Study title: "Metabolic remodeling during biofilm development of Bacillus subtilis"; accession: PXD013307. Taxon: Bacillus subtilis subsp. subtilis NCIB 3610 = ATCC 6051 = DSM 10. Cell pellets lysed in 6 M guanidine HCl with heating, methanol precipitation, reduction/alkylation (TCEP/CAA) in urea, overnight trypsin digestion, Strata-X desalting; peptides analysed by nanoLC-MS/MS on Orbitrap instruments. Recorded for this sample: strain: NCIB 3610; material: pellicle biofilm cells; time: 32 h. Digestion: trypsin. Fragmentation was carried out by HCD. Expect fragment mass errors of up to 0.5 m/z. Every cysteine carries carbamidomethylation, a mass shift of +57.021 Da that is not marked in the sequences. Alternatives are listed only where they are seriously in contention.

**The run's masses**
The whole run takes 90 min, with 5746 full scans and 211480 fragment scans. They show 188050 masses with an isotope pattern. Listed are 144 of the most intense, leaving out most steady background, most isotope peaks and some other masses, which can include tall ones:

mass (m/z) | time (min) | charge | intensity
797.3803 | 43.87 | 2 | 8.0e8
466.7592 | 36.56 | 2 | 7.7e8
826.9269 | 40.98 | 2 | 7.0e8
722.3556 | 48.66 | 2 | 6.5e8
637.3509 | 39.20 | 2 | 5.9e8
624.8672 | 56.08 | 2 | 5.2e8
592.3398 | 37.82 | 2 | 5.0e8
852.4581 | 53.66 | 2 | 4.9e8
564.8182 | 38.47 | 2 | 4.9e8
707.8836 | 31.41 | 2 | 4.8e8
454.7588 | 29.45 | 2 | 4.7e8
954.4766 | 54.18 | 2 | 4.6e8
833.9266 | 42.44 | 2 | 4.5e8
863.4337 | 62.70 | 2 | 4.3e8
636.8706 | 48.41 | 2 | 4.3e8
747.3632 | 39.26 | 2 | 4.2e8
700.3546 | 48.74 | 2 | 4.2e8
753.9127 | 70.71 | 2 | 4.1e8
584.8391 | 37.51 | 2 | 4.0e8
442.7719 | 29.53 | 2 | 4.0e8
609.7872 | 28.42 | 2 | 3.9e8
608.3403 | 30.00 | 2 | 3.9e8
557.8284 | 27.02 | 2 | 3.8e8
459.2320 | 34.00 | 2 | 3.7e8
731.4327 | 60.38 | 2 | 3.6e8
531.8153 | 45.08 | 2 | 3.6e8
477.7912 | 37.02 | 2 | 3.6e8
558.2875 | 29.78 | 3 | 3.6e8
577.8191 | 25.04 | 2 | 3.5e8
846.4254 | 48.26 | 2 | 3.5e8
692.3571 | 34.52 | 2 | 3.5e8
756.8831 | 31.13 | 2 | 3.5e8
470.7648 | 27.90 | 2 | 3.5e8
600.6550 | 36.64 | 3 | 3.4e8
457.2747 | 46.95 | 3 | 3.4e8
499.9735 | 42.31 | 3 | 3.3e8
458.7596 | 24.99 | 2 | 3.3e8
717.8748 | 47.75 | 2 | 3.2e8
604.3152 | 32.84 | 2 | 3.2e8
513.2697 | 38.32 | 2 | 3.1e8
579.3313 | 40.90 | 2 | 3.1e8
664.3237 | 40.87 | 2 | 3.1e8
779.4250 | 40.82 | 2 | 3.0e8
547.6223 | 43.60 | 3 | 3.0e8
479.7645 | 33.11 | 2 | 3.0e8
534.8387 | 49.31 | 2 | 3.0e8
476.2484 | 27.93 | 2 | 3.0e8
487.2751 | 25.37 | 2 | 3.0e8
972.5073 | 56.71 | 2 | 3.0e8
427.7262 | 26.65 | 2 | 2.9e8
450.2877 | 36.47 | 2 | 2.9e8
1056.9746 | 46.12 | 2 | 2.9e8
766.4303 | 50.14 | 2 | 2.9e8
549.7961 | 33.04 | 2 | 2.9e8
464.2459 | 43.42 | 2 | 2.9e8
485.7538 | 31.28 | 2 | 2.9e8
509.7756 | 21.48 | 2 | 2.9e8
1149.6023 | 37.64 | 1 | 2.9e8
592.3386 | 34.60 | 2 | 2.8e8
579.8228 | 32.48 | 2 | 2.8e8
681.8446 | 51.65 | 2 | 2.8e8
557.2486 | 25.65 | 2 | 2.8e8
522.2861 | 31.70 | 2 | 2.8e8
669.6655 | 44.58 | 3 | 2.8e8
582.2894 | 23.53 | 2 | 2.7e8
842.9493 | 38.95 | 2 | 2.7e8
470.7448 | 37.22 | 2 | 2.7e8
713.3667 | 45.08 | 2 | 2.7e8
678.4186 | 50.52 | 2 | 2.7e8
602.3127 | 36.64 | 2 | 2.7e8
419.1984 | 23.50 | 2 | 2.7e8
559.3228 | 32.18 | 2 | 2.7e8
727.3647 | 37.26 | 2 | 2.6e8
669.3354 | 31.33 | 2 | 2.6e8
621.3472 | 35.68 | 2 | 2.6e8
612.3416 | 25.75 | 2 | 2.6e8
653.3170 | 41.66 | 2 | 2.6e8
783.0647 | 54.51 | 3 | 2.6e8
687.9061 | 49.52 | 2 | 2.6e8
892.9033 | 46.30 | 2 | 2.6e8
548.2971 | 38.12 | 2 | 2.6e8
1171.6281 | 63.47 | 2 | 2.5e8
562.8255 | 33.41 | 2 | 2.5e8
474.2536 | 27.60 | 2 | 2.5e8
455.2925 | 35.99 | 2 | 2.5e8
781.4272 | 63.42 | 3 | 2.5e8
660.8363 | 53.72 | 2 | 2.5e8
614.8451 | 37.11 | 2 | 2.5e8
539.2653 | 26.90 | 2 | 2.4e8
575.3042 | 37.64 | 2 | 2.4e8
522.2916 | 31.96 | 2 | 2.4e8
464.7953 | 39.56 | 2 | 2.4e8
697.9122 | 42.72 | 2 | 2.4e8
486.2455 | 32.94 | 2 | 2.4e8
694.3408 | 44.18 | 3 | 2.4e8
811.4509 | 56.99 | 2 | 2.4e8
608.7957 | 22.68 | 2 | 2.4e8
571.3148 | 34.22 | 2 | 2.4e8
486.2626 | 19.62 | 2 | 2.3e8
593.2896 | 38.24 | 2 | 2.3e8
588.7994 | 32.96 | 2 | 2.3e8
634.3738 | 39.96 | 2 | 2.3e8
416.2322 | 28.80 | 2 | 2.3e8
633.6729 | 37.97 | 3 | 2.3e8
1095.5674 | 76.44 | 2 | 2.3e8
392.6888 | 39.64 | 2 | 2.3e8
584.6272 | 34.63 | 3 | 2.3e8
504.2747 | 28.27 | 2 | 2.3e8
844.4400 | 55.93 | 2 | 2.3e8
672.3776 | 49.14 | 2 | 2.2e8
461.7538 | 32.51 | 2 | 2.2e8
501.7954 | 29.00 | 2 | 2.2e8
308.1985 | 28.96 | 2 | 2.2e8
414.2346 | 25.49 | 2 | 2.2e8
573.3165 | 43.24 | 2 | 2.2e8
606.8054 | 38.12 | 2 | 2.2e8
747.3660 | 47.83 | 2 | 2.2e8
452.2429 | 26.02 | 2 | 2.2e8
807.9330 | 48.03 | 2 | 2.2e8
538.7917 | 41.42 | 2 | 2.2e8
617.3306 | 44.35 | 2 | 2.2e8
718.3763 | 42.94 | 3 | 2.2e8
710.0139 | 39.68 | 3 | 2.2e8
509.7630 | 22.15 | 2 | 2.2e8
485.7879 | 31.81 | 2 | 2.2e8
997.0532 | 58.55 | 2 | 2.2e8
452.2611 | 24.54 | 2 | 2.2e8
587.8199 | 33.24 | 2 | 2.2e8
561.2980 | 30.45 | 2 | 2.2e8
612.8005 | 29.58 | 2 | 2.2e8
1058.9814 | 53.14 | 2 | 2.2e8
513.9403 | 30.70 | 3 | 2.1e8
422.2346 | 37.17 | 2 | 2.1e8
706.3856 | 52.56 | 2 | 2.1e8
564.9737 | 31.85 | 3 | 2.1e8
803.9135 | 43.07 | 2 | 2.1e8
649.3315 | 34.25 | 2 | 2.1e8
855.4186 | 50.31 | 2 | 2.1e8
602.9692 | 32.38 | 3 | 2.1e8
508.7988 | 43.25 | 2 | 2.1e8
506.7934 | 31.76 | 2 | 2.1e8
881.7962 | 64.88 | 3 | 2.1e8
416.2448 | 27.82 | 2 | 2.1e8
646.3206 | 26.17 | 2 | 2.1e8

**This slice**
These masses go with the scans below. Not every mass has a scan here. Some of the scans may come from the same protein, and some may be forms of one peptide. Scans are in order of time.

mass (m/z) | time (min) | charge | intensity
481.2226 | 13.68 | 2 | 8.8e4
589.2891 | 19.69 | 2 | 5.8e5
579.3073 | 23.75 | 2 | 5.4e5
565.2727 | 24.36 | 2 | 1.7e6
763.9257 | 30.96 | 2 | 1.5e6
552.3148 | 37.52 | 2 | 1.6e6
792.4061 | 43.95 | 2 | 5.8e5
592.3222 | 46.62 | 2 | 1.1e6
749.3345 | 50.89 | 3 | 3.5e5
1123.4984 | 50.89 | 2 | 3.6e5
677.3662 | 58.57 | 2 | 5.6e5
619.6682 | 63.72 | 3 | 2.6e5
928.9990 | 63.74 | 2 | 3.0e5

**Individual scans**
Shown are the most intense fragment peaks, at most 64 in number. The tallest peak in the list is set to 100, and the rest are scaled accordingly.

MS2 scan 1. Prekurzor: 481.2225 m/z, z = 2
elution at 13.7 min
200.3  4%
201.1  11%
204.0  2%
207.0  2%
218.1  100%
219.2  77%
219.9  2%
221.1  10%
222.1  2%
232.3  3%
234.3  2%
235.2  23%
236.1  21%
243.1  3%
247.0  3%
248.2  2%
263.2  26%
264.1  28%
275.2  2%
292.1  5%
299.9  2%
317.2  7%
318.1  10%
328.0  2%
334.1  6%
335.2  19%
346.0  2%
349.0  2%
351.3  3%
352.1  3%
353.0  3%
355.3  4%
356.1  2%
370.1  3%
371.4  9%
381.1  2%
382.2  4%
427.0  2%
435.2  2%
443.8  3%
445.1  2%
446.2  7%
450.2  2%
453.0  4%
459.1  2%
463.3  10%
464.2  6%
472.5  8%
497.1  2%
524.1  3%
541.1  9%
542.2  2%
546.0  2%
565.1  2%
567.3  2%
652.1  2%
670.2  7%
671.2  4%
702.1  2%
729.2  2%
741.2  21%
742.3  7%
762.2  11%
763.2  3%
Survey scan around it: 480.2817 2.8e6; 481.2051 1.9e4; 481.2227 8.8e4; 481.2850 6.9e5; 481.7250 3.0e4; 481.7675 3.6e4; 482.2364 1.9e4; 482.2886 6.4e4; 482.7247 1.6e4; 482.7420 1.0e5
Peak annotations: y(2)-NH3 at 201.1, y(2) at 218.1, b(2) at 221.1, a(3) at 264.1, b(3) at 292.1, y(3) at 355.3, y(7)^2 at 371.4, y(5)-NH3 at 524.1, y(5) at 541.1, y(5)+i at 542.2, y(6)-H2O at 652.1, y(6) at 670.2, y(6)+i at 671.2, y(7) at 741.2, y(7)+i at 742.3
Suggested sequence: GYAEGEHAK, probability 99%
Source protein: Dynamin-like protein A (dynA, P54159)

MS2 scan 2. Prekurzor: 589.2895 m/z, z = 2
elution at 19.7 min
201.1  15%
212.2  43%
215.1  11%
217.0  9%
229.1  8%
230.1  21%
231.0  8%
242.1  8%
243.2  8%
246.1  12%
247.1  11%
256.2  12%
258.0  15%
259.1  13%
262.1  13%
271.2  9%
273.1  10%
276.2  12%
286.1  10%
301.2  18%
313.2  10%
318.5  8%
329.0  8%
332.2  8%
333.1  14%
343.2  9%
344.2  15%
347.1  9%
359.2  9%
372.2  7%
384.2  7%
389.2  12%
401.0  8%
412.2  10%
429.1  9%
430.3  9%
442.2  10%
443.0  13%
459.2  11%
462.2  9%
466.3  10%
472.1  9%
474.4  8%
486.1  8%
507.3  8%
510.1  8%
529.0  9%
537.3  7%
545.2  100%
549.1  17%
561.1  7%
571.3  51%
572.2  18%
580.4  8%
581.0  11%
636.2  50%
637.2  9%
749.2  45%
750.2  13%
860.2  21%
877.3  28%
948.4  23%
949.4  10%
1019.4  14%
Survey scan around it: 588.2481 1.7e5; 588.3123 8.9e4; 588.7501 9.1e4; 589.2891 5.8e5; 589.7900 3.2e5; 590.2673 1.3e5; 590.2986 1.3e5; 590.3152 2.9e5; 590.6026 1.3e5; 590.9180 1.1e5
Peak annotations: b(3)-H2O at 212.2, b(3) at 230.1, y(2) at 262.1, a(4) at 273.1, b(4) at 301.2, y(3) at 333.1, b(5)-NH3 at 412.2, b(5) at 429.1, y(4) at 462.2, y(5) at 549.1, precursor-H2O^2 at 580.4, y(6) at 636.2, y(6)+i at 637.2, y(7) at 749.2, y(7)+i at 750.2, y(8) at 877.3, y(9) at 948.4, y(9)+i at 949.4, y(10) at 1019.4
Suggested sequence: ASAAQLSSEADK, probability 99%
Source protein: Dynamin-like protein A (dynA, P54159)

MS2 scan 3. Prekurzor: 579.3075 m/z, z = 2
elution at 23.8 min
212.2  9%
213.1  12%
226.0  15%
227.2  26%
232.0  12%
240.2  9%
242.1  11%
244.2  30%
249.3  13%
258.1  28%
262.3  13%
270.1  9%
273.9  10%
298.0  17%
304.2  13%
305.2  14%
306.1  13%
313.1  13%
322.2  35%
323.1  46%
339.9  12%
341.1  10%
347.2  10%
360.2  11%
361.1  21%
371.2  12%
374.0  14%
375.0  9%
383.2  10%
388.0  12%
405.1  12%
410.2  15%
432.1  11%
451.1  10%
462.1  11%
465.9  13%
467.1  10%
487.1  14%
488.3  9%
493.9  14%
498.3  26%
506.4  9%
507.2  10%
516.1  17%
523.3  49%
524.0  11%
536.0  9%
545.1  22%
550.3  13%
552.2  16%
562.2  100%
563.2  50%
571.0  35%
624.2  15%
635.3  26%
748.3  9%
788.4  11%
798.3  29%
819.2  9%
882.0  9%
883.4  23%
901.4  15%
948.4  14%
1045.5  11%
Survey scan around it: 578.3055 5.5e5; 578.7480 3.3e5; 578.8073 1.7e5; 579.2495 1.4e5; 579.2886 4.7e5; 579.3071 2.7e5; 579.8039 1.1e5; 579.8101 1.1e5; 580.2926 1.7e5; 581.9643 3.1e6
Peak annotations: y(4)^2 at 244.2, b(2) at 258.1, b(3) at 371.2, y(3) at 374.0, y(4) at 487.1, b(4)-H2O at 516.1, precursor-NH3^2 at 571.0, y(5) at 624.2
Suggested sequence: EQLYHIAQR, probability 40%
Source protein: Dynamin-like protein A (dynA, P54159), if the peptide is right

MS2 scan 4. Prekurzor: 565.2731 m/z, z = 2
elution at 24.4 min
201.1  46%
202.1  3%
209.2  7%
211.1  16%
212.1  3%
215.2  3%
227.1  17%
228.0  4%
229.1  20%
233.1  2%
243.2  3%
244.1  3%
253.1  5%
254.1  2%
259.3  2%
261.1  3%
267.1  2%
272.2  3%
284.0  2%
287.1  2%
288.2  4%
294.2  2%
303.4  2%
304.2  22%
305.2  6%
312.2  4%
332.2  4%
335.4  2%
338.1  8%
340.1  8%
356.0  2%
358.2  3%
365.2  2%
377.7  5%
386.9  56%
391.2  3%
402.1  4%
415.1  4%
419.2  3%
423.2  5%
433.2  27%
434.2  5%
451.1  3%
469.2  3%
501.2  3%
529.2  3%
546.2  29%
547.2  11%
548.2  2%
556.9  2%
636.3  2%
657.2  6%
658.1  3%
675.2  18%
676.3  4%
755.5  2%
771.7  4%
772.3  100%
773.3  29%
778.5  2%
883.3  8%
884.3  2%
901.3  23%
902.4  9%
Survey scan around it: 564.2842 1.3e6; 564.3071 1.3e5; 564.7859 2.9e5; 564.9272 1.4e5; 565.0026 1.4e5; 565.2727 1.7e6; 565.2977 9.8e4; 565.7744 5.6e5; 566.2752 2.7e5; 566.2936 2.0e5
Peak annotations: a(2) at 201.1, b(2)-H2O at 211.1, b(2) at 229.1, y(2)-NH3 at 287.1, y(2) at 304.2, b(3)-H2O at 340.1, b(3) at 358.2, y(6)^2 at 386.9, y(3)-H2O at 415.1, y(3) at 433.2, y(3)+i at 434.2, y(4)-NH3 at 529.2, y(4) at 546.2, y(4)+i at 547.2, y(5) at 675.2, y(5)+i at 676.3, y(6) at 772.3, y(6)+i at 773.3, y(7)-H2O at 883.3, y(7) at 901.3, y(7)+i at 902.4
Suggested sequence: EVEPEIEER, probability 99%
Source protein: Dynamin-like protein A (dynA, P54159)

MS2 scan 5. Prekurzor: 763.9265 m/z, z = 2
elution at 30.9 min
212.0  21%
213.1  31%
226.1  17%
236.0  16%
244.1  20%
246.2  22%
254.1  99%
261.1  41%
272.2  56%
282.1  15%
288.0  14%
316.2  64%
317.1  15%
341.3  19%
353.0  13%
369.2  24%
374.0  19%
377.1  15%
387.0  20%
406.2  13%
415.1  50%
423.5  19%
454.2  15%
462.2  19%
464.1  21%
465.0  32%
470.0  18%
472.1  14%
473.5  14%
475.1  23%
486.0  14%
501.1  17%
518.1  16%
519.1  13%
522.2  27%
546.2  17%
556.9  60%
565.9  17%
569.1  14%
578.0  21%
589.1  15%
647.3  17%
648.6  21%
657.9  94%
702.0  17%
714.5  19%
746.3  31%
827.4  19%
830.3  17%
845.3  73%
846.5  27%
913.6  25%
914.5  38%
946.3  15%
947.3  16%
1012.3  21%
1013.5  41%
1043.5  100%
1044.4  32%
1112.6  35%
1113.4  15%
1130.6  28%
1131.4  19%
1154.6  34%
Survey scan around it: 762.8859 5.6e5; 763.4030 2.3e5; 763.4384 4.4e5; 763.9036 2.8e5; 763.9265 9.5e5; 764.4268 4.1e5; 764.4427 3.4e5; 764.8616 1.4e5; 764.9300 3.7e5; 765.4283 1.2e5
Peak annotations: b(2) at 213.1, y(2) at 261.1, a(4) at 369.2, y(3) at 374.0, y(8)^2 at 423.5, y(4) at 475.1, y(10)^2 at 522.2, y(5) at 546.2, y(11)^2 at 565.9, y(6) at 647.3, y(13)^2 at 657.9, y(14)^2 at 714.5, y(8)-H2O at 827.4, y(8) at 845.3, y(8)+i at 846.5, y(9) at 946.3, y(10) at 1043.5, y(10)+i at 1044.4, y(11) at 1130.6, y(11)+i at 1131.4
Suggested sequence: VLPSSPTPTTATINK, probability 99%
Source protein: Dynamin-like protein A (dynA, P54159)

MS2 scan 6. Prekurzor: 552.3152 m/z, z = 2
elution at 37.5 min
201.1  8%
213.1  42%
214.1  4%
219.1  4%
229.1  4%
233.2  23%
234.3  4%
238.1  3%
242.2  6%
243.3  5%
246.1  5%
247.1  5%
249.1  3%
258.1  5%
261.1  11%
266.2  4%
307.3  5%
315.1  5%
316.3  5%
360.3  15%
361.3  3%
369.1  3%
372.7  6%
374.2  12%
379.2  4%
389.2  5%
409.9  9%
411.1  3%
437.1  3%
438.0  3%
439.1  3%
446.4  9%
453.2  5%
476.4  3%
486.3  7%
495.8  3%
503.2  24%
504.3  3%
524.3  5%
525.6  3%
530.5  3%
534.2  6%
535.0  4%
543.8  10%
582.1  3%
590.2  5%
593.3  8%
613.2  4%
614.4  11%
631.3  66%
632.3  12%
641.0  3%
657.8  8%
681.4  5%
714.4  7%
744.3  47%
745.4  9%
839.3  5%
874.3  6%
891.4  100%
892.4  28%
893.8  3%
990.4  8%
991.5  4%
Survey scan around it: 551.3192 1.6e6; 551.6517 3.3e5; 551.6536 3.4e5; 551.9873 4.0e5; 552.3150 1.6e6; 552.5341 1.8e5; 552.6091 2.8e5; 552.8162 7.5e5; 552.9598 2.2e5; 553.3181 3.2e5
Peak annotations: b(2) at 213.1, y(2)-NH3 at 229.1, y(2) at 246.1, b(3) at 360.3, b(3)+i at 361.3, y(3) at 374.2, y(7)^2 at 446.4, y(4)-NH3 at 486.3, y(4) at 503.2, y(4)+i at 504.3, y(5)-H2O at 613.2, y(5) at 631.3, y(5)+i at 632.3, y(6) at 744.3, y(6)+i at 745.4, y(7) at 891.4, y(7)+i at 892.4, y(8) at 990.4, y(8)+i at 991.5
Suggested sequence: LVFLQEQAR, probability 99%
Source protein: Dynamin-like protein A (dynA, P54159)

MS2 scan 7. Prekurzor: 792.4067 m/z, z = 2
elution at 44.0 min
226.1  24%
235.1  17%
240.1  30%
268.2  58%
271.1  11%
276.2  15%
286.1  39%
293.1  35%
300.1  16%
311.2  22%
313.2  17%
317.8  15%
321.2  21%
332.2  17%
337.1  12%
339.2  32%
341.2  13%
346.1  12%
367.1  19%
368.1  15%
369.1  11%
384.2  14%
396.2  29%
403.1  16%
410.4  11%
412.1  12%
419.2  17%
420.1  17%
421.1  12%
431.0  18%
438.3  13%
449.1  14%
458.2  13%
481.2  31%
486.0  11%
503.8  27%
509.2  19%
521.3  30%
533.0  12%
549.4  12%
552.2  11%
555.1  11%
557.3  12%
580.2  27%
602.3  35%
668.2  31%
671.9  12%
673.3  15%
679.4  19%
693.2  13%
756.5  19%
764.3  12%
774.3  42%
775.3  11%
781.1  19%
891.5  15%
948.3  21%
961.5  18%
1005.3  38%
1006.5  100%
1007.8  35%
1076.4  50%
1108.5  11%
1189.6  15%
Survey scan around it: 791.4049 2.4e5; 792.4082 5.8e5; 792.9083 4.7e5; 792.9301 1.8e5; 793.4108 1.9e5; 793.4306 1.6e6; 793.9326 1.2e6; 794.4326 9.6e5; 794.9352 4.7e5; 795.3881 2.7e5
Peak annotations: b(3)-H2O at 268.2, b(3) at 286.1, y(3) at 321.2, b(4) at 449.1, y(9)^2 at 503.8, y(5) at 521.3, y(6) at 668.2, y(9) at 1006.5
Suggested sequence: EGVYEPQLFTVSSK, probability 65%
Source protein: Dynamin-like protein A (dynA, P54159), if the peptide is right

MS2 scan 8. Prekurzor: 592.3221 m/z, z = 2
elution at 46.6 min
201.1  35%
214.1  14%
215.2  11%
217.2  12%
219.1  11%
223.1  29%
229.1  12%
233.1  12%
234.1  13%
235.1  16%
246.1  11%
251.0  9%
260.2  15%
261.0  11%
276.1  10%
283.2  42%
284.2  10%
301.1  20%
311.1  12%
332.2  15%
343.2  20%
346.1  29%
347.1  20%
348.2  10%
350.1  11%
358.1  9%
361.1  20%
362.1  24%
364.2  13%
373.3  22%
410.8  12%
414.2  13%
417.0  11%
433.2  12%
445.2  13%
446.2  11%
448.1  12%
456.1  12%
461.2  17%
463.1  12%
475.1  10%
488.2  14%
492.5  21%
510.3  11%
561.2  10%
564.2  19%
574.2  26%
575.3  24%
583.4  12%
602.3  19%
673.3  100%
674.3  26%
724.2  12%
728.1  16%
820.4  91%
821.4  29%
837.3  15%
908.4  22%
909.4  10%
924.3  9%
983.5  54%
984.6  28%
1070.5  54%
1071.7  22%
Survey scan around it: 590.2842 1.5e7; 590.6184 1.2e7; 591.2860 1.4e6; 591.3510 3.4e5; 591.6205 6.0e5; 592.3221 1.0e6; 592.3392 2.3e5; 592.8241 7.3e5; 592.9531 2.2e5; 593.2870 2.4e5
Peak annotations: b(2) at 201.1, y(2) at 260.2, b(3)-H2O at 346.1, b(3) at 364.2, y(3) at 373.3, y(7)^2 at 410.8, y(4) at 488.2, b(5)-H2O at 564.2, precursor-H2O^2 at 583.4, y(5) at 602.3, y(6) at 673.3, y(6)+i at 674.3, y(7) at 820.4, y(7)+i at 821.4, b(8) at 924.3, y(8) at 983.5, y(8)+i at 984.6, y(9) at 1070.5, y(9)+i at 1071.7
Suggested sequence: LSYFANDLLK, probability 99%
Source protein: Dynamin-like protein A (dynA, P54159)

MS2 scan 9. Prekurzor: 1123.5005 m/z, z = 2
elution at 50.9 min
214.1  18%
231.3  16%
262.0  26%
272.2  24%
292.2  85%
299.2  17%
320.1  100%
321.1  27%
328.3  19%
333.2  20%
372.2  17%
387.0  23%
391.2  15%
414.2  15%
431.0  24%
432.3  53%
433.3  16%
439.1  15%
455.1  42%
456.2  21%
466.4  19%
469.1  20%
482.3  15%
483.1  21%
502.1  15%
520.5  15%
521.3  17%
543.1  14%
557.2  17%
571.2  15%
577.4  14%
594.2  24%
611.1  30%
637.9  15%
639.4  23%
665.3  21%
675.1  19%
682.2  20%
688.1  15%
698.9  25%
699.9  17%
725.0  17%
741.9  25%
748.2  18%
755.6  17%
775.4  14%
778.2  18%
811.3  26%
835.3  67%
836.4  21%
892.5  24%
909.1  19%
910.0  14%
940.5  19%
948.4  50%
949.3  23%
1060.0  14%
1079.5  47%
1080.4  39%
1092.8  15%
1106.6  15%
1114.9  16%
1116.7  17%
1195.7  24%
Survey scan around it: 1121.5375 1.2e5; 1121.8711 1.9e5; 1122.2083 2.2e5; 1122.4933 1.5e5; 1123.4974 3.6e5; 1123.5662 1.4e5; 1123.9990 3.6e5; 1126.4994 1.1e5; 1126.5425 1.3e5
Peak annotations: y(2) at 262.0, a(3) at 292.2, b(3) at 320.1, y(4)-H2O at 414.2, y(4) at 432.3, y(4)+i at 433.3, a(4) at 455.1, b(4) at 483.1, b(5)-NH3 at 594.2, b(5) at 611.1, y(6) at 675.1, b(6) at 682.2, y(7) at 835.3, y(7)+i at 836.4, y(8) at 948.4, y(8)+i at 949.3, y(9) at 1079.5, y(9)+i at 1080.4
Suggested sequence: FGDYQAQVEEMLCNEGISR, probability 99%
Source protein: Dynamin-like protein A (dynA, P54159)

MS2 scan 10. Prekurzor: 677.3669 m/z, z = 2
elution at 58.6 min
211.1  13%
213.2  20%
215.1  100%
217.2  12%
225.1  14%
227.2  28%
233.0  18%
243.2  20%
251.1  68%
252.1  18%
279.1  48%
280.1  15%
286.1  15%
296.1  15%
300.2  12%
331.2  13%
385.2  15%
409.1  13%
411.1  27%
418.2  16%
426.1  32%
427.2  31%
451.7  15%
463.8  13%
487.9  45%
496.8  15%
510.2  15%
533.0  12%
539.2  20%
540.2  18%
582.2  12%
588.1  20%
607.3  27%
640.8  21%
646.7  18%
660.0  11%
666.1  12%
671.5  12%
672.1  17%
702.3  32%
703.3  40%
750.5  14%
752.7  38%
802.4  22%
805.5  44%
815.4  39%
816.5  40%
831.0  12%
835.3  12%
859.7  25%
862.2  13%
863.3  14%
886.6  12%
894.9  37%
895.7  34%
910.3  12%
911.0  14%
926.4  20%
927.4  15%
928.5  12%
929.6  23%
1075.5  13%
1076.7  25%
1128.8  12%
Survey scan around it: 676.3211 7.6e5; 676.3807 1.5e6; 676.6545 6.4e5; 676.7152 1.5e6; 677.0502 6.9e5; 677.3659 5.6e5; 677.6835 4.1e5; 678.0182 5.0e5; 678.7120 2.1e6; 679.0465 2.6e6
Peak annotations: a(2) at 251.1, b(2) at 279.1, y(3) at 331.2, b(3) at 426.1, b(4) at 539.2, y(7) at 702.3, y(8) at 815.4, y(9) at 928.5, y(10) at 1075.5
Suggested sequence: MFFIINAADLAK, probability 99%
Source protein: Dynamin-like protein A (dynA, P54159)

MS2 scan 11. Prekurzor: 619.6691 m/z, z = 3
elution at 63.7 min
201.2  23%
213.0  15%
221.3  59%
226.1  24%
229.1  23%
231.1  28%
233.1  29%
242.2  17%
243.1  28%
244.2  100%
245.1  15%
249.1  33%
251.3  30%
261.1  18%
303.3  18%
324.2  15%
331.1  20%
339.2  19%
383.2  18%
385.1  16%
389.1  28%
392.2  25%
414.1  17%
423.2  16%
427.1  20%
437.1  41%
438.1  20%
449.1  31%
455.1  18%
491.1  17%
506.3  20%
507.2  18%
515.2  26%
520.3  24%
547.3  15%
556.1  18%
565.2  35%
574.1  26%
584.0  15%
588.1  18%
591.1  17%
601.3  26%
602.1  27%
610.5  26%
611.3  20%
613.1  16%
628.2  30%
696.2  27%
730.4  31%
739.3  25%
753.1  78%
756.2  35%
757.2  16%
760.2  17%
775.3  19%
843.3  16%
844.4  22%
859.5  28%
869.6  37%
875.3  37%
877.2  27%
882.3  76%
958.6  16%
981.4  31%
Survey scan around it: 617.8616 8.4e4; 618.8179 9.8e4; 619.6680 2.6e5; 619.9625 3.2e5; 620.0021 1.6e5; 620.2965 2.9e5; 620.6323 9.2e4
Peak annotations: b(2)-H2O at 213.0, y(2)-H2O at 226.1, b(2) at 231.1, y(2) at 244.2, y(3)-H2O at 339.2, y(4) at 414.1, y(5) at 515.2, b(5)-H2O or y(10)^2 at 556.1, b(5) at 574.1, y(6) at 628.2, y(7) or y(14)^2 at 756.2, y(8) or y(16)-H2O^2 at 869.6, b(8) at 875.3
Suggested sequence: TEDDLTAEILQLTGIPK, probability 50% or TEDDITAEILQLTGIPK, probability 50%
Mass alone cannot separate the I and L versions.
Source protein: Dynamin-like protein A (dynA, P54159)

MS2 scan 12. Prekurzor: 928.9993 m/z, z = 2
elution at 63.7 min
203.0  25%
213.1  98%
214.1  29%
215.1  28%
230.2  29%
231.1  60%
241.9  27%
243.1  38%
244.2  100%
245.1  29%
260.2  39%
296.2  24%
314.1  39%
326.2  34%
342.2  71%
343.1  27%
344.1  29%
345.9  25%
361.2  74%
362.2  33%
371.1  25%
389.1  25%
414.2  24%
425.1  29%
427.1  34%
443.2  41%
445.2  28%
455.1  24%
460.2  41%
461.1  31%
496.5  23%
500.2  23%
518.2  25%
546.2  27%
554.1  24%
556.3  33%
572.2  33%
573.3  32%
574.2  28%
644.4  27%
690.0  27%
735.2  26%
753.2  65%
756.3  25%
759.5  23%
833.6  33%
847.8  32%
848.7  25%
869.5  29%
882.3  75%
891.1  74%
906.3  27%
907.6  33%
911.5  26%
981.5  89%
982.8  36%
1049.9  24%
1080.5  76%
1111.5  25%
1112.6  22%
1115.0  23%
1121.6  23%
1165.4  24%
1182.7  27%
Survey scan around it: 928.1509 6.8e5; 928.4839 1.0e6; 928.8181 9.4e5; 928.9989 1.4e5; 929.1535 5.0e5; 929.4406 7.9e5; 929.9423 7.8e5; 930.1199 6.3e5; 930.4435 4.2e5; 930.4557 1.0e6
Peak annotations: a(2) at 203.0, b(2)-H2O at 213.1, b(2) at 231.1, y(2) at 244.2, b(3) at 345.9, y(4) at 414.2, b(4)-H2O at 443.2, a(5) at 546.2, b(5)-H2O or y(10)^2 at 556.3, y(7) at 756.3, y(8) at 869.5, y(9) at 982.8, y(10) at 1111.5, y(11) at 1182.7
Suggested sequence: TEDDLTAEILQLTGIPK, probability 50% or TEDDITAEILQLTGIPK, probability 50%
Mass alone cannot separate the I and L versions.
Source protein: Dynamin-like protein A (dynA, P54159)

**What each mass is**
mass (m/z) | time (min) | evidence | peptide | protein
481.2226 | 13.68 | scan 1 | GYAEGEHAK | dynA
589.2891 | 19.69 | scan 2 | ASAAQLSSEADK | dynA
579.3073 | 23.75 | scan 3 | EQLYHIAQR (only a guess) | dynA, if the peptide is right
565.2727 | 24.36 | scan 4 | EVEPEIEER | dynA
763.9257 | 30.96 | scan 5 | VLPSSPTPTTATINK | dynA
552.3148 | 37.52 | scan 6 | LVFLQEQAR | dynA
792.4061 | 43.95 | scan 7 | EGVYEPQLFTVSSK (uncertain) | dynA, if the peptide is right
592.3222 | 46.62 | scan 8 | LSYFANDLLK | dynA
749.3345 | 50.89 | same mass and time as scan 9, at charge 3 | FGDYQAQVEEMLCNEGISR | dynA
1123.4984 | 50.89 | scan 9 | FGDYQAQVEEMLCNEGISR | dynA
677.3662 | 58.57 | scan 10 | MFFIINAADLAK | dynA
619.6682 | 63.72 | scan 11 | TEDDLTAEILQLTGIPK (I or L uncertain) | dynA
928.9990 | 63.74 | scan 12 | TEDDLTAEILQLTGIPK (I or L uncertain) | dynA

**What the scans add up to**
- Scans 1, 2, 4, 5, 6, 8, 9, 10, 11 and 12: 9 peptides of Dynamin-like protein A (dynA, P54159). These scans cover residues 211-229, 498-506, 637-651, 670-686, 832-843, 907-918, 983-992, 1076-1084 and 1164-1172 of its 1193 residues. Scans 3 and 7 may belong here too.